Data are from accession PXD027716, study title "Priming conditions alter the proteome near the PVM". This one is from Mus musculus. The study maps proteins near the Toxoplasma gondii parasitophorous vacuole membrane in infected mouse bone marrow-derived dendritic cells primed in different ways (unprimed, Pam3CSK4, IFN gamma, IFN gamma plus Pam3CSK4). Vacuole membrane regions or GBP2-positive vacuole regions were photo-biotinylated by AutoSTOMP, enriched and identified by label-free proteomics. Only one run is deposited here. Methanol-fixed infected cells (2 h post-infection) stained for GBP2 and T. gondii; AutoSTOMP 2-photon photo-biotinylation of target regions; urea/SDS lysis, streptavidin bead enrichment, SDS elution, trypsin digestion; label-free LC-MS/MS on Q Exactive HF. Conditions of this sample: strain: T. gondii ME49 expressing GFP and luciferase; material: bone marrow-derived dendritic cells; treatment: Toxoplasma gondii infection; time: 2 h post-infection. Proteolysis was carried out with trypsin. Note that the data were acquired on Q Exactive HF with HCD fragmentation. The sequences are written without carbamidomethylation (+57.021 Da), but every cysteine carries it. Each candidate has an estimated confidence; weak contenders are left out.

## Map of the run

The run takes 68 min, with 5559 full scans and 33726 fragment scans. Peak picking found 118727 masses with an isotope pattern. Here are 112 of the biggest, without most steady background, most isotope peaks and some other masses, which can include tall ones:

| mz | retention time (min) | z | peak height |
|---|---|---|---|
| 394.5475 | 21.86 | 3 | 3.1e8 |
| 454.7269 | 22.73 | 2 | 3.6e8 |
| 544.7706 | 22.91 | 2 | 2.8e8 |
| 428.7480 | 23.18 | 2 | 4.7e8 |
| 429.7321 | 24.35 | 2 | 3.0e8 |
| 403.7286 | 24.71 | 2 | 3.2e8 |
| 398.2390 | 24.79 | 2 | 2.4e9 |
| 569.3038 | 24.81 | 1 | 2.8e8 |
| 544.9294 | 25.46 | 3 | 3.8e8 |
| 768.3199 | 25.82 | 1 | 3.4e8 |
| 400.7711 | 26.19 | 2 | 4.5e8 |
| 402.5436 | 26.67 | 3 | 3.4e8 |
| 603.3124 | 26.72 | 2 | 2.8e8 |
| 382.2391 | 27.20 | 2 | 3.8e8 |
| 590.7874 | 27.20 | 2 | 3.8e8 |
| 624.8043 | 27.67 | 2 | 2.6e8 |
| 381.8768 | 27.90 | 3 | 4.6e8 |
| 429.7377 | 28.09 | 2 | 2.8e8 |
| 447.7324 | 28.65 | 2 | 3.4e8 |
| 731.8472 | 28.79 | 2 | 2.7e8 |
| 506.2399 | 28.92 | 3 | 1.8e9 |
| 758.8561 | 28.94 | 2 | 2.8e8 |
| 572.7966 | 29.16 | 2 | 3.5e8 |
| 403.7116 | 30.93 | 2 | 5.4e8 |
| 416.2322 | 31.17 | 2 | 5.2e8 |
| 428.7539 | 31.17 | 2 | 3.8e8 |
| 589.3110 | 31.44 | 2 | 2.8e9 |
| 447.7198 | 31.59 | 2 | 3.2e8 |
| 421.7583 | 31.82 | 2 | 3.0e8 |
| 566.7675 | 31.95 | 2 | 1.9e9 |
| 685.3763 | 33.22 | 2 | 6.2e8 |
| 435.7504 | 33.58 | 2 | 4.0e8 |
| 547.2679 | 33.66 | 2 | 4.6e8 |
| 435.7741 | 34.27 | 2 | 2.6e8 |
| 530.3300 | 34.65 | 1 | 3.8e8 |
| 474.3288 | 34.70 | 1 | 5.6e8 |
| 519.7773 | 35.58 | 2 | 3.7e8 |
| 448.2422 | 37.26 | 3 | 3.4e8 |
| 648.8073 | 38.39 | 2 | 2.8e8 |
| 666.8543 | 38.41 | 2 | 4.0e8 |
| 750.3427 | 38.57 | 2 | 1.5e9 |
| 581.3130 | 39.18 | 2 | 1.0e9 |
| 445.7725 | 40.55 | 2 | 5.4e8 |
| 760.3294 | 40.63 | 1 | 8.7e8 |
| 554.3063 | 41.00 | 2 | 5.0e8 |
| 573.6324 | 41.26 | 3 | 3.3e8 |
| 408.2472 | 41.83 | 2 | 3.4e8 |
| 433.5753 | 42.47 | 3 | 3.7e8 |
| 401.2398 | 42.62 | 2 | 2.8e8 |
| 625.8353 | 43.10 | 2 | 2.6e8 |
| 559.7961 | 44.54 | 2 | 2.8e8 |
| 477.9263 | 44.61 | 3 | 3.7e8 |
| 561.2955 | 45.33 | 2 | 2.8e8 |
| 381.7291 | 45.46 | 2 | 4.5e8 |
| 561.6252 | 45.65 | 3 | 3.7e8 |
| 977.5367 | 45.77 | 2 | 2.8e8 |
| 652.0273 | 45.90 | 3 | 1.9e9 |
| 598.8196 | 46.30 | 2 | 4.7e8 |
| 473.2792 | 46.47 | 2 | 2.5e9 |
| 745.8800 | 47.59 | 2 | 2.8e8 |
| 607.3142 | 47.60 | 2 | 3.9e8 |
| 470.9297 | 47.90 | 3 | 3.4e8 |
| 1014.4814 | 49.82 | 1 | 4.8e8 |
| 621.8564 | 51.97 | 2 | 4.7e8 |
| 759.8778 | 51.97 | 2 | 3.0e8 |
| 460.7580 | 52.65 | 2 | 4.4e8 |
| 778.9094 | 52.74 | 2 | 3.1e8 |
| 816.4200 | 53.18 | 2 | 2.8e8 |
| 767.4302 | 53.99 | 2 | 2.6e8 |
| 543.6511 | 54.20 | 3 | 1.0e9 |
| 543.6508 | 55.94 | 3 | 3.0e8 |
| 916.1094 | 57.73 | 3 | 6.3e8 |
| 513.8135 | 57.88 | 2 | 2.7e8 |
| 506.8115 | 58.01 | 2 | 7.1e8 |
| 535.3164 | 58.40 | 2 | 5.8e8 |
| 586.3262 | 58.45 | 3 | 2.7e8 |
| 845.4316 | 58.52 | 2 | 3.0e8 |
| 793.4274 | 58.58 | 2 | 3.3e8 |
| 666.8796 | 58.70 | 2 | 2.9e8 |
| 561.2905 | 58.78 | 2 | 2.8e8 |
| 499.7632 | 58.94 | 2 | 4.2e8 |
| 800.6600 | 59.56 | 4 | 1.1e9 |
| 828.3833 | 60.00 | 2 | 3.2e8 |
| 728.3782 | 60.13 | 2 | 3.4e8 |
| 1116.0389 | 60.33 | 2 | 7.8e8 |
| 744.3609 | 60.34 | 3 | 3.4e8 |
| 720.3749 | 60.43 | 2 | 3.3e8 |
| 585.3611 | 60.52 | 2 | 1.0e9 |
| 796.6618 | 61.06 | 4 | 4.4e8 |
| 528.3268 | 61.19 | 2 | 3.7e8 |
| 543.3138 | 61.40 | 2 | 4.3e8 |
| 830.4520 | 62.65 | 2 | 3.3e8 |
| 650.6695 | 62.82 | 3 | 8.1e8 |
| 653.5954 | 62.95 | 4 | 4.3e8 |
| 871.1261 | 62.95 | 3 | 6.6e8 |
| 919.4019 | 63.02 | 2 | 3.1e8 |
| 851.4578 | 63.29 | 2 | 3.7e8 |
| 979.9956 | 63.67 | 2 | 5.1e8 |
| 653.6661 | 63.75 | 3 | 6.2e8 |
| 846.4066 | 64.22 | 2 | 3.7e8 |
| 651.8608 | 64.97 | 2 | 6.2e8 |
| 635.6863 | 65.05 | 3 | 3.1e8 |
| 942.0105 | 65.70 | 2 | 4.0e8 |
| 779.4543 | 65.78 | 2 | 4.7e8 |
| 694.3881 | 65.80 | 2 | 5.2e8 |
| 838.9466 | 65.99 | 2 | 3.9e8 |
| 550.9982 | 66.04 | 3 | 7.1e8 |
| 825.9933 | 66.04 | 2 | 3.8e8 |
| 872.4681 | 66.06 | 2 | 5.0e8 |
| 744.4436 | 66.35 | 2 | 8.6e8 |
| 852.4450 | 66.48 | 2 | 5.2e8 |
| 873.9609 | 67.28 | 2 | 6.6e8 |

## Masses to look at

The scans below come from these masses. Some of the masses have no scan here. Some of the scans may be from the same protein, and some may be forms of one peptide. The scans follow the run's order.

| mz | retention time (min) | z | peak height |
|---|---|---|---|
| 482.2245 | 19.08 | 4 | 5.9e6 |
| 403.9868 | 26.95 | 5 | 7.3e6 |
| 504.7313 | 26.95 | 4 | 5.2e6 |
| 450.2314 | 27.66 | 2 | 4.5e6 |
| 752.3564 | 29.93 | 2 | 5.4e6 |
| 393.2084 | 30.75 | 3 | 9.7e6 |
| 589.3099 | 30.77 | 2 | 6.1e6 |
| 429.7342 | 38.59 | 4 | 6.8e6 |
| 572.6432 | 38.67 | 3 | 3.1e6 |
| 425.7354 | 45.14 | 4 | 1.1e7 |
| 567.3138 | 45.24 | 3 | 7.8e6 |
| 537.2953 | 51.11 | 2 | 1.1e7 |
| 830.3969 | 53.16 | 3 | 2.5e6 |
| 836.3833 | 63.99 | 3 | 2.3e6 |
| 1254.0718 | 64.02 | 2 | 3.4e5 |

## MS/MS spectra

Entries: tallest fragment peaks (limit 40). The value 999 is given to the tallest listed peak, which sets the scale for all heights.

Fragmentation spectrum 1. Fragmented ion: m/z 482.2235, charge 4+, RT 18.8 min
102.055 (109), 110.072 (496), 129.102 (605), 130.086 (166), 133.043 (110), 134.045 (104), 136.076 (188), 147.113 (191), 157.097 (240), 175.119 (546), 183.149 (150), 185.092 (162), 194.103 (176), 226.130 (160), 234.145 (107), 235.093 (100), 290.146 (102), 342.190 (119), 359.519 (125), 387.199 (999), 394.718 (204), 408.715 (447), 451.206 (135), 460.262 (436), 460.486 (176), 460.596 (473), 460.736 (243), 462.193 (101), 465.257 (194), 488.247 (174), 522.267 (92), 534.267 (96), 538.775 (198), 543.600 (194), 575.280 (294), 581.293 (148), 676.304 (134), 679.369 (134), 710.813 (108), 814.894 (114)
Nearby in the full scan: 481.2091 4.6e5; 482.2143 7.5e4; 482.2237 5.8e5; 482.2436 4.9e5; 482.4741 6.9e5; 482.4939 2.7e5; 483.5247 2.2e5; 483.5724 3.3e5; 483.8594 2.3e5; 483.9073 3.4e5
Likeliest peptide: RGQHSLHLM[Oxidation]CDSTPDR
Estimated probability: 99%
Annotation: 110.072 immonium H; 133.043 immonium C(cam); 175.119 y1+; 194.103 y3++; 290.146 y2+; 342.190 b3+; 359.519 b9+++; 387.199 y3+; 408.715 b7++; 451.206 b11+++; 465.257 b8++; 488.247 y4+; 538.775 b9++; 575.280 y5+; 676.304 b11++; 679.369 b6+; 710.813 b12-H2O++

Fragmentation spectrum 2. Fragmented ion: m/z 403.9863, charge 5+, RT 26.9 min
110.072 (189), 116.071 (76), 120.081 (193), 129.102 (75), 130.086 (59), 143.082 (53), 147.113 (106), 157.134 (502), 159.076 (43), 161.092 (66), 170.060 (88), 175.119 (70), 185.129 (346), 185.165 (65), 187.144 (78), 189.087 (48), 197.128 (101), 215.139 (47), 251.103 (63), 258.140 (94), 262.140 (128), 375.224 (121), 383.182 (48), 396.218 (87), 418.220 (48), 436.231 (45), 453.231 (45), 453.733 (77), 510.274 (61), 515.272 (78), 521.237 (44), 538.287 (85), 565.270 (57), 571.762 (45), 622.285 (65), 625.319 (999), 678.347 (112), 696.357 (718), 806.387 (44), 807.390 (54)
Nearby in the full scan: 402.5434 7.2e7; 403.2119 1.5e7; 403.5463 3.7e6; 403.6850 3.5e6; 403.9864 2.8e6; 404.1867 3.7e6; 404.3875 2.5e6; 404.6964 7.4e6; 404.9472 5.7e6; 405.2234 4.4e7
Likeliest peptide: WHCGTTLHGEQGHPWGR
Estimated probability: 60%
Annotation: 110.072 immonium H; 175.119 y1+; 258.140 y4++; 418.220 y3+; 515.272 y4+; 571.762 y10-H2O++

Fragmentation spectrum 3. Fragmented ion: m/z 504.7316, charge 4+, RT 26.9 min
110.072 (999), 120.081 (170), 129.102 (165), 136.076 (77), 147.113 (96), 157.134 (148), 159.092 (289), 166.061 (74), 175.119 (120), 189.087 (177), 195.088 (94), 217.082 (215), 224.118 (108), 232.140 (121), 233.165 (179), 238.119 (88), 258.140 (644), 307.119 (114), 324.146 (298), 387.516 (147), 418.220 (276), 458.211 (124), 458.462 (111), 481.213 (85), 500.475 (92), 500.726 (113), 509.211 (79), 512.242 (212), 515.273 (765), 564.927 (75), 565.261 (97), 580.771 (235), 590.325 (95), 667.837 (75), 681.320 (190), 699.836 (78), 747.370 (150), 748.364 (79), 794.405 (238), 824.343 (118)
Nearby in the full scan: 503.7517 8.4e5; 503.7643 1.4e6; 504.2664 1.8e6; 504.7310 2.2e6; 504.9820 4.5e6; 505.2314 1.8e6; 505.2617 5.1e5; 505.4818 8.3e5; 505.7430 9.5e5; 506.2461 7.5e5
Likeliest peptide: WHCGTTLHGEQGHPWGR
Estimated probability: 90%
Annotation: 110.072 immonium H; 159.092 immonium W; 175.119 y1+; 195.088 int. HG; 232.140 y2+; 258.140 y4++; 324.146 b2+; 387.516 y10+++; 418.220 y3+; 458.211 y16++++; 458.462 y16++++ iso1; 500.475 p-NH3++++; 500.726 p-NH3++++ iso1; 512.242 y9++; 515.273 y4+; 564.927 y15+++; 565.261 y15+++ iso1; 580.771 y10++

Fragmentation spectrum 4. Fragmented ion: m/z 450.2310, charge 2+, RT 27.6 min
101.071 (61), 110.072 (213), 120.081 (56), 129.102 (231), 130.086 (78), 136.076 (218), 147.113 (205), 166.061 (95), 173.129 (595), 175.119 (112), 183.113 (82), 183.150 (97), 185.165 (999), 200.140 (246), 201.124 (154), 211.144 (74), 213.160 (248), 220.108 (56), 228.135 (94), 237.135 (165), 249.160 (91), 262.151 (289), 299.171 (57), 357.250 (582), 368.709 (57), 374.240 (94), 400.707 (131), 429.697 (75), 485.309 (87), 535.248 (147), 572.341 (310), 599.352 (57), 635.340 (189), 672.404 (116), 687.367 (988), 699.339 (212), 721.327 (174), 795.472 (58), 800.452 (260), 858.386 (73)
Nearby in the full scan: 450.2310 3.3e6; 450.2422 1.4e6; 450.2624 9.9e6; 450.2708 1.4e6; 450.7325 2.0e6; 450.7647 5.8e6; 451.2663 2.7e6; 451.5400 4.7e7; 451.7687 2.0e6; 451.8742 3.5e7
Likeliest peptide: TVLEM[Oxidation]YK
Estimated probability: 90%
Annotation: 129.102 y1-H2O+; 130.086 y1-NH3+; 136.076 immonium Y; 147.113 y1+; 173.129 a2+; 183.113 b2-H2O+; 201.124 b2+; 635.340 y5-CH4SO+; 699.339 y5+

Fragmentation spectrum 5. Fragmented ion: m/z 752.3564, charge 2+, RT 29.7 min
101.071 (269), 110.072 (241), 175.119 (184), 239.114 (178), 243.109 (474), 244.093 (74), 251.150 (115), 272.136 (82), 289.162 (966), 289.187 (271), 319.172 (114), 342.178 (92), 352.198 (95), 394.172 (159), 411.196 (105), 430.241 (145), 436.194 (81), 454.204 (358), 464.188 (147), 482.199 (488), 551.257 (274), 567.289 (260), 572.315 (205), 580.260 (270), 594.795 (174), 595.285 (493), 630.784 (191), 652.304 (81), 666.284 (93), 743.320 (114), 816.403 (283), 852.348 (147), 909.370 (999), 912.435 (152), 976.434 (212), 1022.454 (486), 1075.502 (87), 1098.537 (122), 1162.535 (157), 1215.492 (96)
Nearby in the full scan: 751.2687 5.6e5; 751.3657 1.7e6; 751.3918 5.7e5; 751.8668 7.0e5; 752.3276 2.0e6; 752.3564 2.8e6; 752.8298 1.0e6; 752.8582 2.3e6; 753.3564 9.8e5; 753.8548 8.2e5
Likeliest peptide: GGQVSVCPM[Oxidation]PGVGSR
Estimated probability: 99%
Annotation: 101.071 immonium Q; 175.119 y1+; 243.109 b3+; 319.172 y3+; 342.178 b4+; 411.196 b5-H2O+; 572.315 y6+; 816.403 y8+; 912.435 y9-CH4SO+; 976.434 y9+; 1075.502 y10+; 1098.537 y11-CH4SO+; 1162.535 y11+

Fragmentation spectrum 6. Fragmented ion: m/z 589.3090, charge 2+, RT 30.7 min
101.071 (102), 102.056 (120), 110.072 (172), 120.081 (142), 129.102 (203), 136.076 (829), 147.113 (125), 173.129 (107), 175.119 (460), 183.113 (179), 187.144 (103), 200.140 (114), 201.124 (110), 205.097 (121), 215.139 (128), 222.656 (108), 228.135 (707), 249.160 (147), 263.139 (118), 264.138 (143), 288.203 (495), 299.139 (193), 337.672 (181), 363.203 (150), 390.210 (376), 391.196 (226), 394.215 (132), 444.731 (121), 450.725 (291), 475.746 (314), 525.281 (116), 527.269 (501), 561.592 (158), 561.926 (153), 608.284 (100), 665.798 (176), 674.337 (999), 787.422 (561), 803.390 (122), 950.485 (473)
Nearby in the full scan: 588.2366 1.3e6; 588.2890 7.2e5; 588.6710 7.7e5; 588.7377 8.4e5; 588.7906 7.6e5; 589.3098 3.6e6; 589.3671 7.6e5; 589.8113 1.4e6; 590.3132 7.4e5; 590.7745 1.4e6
Likeliest peptide: GAVYIFHGASR
Estimated probability: 99%
Annotation: 101.071 a2+; 110.072 immonium H; 120.081 immonium F; 136.076 immonium Y; 175.119 y1+; 200.140 a3+; 228.135 b3+; 263.139 int. VY; 264.138 y5++; 337.672 y6++; 363.203 a4+; 390.210 y4+; 391.196 b4+; 394.215 y7++; 475.746 y8++; 525.281 y9++; 527.269 y5+; 674.337 y6+; 787.422 y7+; 950.485 y8+

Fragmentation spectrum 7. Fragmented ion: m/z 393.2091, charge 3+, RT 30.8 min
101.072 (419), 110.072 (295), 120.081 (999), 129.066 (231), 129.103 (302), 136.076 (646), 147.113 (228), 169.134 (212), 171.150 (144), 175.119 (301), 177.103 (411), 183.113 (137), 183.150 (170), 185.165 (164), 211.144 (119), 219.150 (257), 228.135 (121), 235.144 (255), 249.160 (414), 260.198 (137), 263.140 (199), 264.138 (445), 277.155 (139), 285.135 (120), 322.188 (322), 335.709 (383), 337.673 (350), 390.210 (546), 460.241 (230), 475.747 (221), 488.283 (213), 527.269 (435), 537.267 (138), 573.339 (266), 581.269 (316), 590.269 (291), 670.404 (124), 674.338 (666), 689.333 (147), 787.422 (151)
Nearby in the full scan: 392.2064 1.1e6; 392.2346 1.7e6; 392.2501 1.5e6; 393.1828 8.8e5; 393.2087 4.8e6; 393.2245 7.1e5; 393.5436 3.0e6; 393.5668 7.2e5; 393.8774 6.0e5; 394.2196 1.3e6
Same neutral mass as scan 6, at another charge and at about the same time. Recurring here: scan 6's y1+, y4+, y5+, y5++, y6+, y6++, y7+ and y8++.
Likeliest peptide: GAVYIFHGASR
Estimated probability: 99%
Annotation: 101.072 a2+; 110.072 immonium H; 120.081 immonium F; 129.066 b2+; 136.076 immonium Y; 175.119 y1+; 228.135 b3+; 235.144 int. VY-CO; 249.160 int. YI-CO; 263.140 int. VY; 264.138 y5++; 277.155 int. YI; 285.135 int. FH; 337.673 y6++; 390.210 y4+; 475.747 y8++; 527.269 y5+; 674.338 y6+; 787.422 y7+

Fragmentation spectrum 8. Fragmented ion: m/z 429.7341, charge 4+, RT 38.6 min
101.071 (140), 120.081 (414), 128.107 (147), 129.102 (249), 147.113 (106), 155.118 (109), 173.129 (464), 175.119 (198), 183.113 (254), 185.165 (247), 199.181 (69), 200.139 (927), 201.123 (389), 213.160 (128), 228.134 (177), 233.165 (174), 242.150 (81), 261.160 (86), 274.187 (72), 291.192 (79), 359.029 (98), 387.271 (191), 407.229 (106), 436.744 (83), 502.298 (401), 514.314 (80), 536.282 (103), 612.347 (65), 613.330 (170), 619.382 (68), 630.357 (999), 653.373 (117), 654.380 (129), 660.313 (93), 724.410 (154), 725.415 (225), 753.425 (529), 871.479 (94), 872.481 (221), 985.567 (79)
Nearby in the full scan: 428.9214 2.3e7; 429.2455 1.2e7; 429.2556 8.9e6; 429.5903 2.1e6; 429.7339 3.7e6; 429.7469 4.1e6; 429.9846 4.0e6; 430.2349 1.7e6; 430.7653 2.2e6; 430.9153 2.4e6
Likeliest peptide: LKPTQFDLLTHM[Oxidation]QK
Estimated probability: 60%
Annotation: 101.071 immonium Q; 120.081 immonium F; 129.102 y1-H2O+; 147.113 y1+; 660.313 y5+

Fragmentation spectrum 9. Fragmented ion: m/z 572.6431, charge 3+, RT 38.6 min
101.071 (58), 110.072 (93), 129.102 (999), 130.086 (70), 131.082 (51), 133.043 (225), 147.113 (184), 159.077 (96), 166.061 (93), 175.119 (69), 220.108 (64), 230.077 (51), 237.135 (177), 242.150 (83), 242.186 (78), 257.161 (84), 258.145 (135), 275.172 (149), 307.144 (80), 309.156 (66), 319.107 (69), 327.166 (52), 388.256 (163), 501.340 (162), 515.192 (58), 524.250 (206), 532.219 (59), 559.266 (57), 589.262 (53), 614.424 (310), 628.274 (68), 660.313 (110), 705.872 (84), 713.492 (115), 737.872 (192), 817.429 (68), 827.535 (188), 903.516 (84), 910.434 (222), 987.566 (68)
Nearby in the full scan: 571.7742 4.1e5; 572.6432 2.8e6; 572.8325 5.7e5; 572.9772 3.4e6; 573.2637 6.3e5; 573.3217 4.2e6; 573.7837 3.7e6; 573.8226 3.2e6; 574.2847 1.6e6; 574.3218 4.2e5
Likeliest peptide: LKPTQFDLLTHM[Oxidation]QK
Estimated probability: 90%
Annotation: 101.071 immonium Q; 110.072 immonium H; 129.102 y1-H2O+; 130.086 y1-NH3+; 147.113 y1+; 242.186 b2+; 257.161 y2-H2O+; 258.145 y2-NH3+; 275.172 y2+; 309.156 int. PTQ-H2O; 327.166 int. PTQ; 559.266 y4+; 589.262 int. PTQFD; 660.313 y5+; 705.872 y12-CH4SO++; 737.872 y12++

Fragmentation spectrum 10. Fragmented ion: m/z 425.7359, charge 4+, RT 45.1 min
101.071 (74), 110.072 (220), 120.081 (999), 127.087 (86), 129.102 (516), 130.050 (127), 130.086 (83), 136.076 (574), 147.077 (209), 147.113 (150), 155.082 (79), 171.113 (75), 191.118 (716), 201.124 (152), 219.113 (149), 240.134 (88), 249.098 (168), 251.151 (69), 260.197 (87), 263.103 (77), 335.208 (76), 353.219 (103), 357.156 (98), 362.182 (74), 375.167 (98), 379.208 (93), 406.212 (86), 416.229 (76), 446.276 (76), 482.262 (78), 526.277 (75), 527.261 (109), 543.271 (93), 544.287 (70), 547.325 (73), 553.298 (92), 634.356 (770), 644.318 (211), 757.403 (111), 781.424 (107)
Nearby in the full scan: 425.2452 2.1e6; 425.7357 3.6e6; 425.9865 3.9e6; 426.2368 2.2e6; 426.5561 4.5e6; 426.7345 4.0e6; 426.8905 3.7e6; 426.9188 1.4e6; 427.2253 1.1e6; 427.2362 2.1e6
Against scan 9, this peptide measures about 15.99 Da lighter. Shared peaks include scan 9's y1+. Moved by the same mass: scan 9's y4+ to 543.271, y5+ to 644.318.
Likeliest peptide: LKPTQFDLLTHMQK
Estimated probability: 90%
Annotation: 101.071 immonium Q; 110.072 immonium H; 120.081 immonium F; 129.102 y1-H2O+; 130.086 y1-NH3+; 147.113 y1+; 379.208 y6++; 406.212 y3+; 543.271 y4+; 644.318 y5+; 757.403 y6+
Likely interfering peptide: AFSTWLK/2 at m/z 426.73, with 219.113 b2+; 260.197 y2+; 446.276 y3+; 547.325 y4+; 634.356 y5+; 781.424 y6+

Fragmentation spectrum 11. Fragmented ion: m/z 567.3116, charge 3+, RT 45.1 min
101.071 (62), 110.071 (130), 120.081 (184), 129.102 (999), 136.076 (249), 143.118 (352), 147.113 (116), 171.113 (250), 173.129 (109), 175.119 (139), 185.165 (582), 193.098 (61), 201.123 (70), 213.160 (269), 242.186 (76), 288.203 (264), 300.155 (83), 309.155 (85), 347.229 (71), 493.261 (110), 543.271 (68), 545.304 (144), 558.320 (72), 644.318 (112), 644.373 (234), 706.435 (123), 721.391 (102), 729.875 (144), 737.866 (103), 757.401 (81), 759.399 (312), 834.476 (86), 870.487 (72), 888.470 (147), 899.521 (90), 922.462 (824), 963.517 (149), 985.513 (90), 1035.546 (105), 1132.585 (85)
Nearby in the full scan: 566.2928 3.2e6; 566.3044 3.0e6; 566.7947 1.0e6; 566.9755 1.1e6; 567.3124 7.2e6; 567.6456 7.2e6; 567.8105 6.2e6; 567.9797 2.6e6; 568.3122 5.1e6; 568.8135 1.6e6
The same neutral mass as scan 10, at another charge and at about the same time. Shared peaks include that scan's y1+, y4+, y5+ and y6+.
Likeliest peptide: LKPTQFDLLTHMQK
Estimated probability: 99%
Annotation: 101.071 immonium Q; 110.071 immonium H; 120.081 immonium F; 129.102 y1-H2O+; 147.113 y1+; 242.186 b2+; 493.261 y8++; 543.271 y4+; 644.318 y5+; 729.875 y12++; 757.401 y6+; 870.487 y7+; 985.513 y8+; 1132.585 y9+

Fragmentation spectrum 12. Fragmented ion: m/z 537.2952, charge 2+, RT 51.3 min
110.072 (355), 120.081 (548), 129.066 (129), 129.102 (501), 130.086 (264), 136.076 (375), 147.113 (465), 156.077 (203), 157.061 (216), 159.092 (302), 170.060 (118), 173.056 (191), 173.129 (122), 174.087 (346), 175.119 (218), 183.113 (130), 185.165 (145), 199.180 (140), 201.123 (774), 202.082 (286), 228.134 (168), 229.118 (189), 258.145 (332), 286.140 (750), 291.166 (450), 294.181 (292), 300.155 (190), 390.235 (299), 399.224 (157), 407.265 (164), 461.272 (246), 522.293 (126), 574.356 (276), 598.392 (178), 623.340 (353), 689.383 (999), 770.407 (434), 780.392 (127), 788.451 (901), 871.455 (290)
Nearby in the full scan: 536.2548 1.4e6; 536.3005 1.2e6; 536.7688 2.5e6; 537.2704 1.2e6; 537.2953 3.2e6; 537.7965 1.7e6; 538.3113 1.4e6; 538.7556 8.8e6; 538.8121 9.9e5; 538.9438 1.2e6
Likeliest peptide: DGLVDLAVGSK
Estimated probability: 99%
Annotation: 129.102 y1-H2O+; 130.086 y1-NH3+; 147.113 y1+; 173.056 b2+; 201.123 int. DL-CO; 228.134 int. AVG; 229.118 int. DL; 258.145 a3+; 286.140 b3+; 291.166 y3+; 300.155 int. DLA; 390.235 y4+; 399.224 int. VDLA; 461.272 y5+; 574.356 y6+; 689.383 y7+; 788.451 y8+
Likely interfering peptide: NSTFSELFK/2 at m/z 536.77, with 202.082 b2+; 294.181 y2+; 407.265 y3+; 623.340 y5+; 770.407 y6+; 871.455 y7+

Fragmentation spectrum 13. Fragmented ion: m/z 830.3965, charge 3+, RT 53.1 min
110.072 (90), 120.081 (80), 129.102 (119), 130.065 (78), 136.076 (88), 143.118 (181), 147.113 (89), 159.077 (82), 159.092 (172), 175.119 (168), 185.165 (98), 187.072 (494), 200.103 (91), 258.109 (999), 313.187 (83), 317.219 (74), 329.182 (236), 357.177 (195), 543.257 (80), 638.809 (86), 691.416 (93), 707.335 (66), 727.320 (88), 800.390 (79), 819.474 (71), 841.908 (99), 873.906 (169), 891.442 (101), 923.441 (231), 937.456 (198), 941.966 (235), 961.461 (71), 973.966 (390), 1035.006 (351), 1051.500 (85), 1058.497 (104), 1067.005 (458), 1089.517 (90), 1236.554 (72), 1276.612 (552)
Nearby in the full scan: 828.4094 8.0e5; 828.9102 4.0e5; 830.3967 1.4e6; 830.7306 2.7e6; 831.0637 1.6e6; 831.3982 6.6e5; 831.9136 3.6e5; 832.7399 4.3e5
Likeliest peptide: GEAVWTVM[Oxidation]VSHPQNPLTQCYR
Estimated probability: 99%
Annotation: 110.072 immonium H; 136.076 immonium Y; 159.077 a2+; 159.092 immonium W; 175.119 y1+; 187.072 b2+; 258.109 b3+; 329.182 a4+; 357.177 b4+; 543.257 b5+; 638.809 y10++; 707.335 y11++; 727.320 y5+; 800.390 y13++; 841.908 y14-CH4SO++; 873.906 y14++; 891.442 y15-CH4SO++; 923.441 y15++; 937.456 y7+; 941.966 y16-CH4SO++; 973.966 y16++; 1035.006 y17-CH4SO++; 1051.500 y8+; 1058.497 b10-H2O+; 1067.005 y17++; 1276.612 y10+

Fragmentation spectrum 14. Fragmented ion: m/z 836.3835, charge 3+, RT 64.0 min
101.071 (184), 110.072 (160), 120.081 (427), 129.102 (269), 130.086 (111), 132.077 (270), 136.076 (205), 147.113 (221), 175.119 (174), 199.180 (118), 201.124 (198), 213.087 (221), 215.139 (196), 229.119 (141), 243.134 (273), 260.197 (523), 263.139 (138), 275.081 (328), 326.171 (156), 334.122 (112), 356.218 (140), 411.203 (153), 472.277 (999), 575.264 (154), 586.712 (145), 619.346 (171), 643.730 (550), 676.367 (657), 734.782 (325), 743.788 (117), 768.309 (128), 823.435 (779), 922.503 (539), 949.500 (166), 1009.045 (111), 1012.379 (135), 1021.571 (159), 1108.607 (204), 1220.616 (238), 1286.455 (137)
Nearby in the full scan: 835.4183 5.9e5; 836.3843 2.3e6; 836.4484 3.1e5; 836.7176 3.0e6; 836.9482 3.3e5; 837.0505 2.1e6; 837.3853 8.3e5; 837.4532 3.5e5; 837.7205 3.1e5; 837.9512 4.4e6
Likeliest peptide: NCGADHICQDDLSVVFGFPDLK
Estimated probability: 99%
Annotation: 101.071 immonium Q; 110.072 immonium H; 120.081 immonium F; 129.102 y1-H2O+; 130.086 y1-NH3+; 147.113 y1+; 201.124 int. LS; 213.087 int. PD; 229.119 int. DL; 260.197 y2+; 275.081 b2+; 326.171 int. PDL; 472.277 y4+; 619.346 y5+; 643.730 b11++; 676.367 y6+; 734.782 b13-H2O++; 743.788 b13++; 768.309 b7+; 823.435 y7+; 922.503 y8+; 1021.571 y9+; 1108.607 y10+; 1286.455 b11+

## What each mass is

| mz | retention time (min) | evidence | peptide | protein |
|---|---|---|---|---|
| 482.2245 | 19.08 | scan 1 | RGQHSLHLM[Oxidation]CDSTPDR | Itgax |
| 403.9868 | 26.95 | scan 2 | WHCGTTLHGEQGHPWGR (uncertain) | Itgax (or a close relative), if the peptide is right |
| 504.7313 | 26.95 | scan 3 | WHCGTTLHGEQGHPWGR | Itgax (or a close relative) |
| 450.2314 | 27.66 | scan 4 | TVLEM[Oxidation]YK | Itgax |
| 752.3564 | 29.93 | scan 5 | GGQVSVCPM[Oxidation]PGVGSR | Itgax |
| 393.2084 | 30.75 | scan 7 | GAVYIFHGASR | Itgax (or a close relative) |
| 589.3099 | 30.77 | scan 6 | GAVYIFHGASR | Itgax (or a close relative) |
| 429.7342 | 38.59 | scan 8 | LKPTQFDLLTHM[Oxidation]QK (uncertain) | Itgax, if the peptide is right |
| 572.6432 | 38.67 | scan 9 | LKPTQFDLLTHM[Oxidation]QK | Itgax |
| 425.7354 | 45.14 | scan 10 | LKPTQFDLLTHMQK | Itgax |
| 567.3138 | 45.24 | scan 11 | LKPTQFDLLTHMQK | Itgax |
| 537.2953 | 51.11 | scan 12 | DGLVDLAVGSK | Itgax |
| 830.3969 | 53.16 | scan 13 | GEAVWTVM[Oxidation]VSHPQNPLTQCYR | Itgax |
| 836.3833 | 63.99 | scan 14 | NCGADHICQDDLSVVFGFPDLK | Itgax |
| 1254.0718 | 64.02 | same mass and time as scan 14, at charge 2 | NCGADHICQDDLSVVFGFPDLK | Itgax |

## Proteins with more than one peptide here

- Scans 1, 3, 4, 5, 6, 7, 9, 10, 11, 12, 13 and 14: 9 peptides of Integrin alpha-X (Itgax, Q9QXH4). These scans cover residues 490-521, 552-562, 598-608, 769-790, 849-864, 989-1009, 1012-1025 and 1104-1110 of its 1169 residues. 2 of the peptides could also come from a close relative. Scans 2 and 8 may belong here too.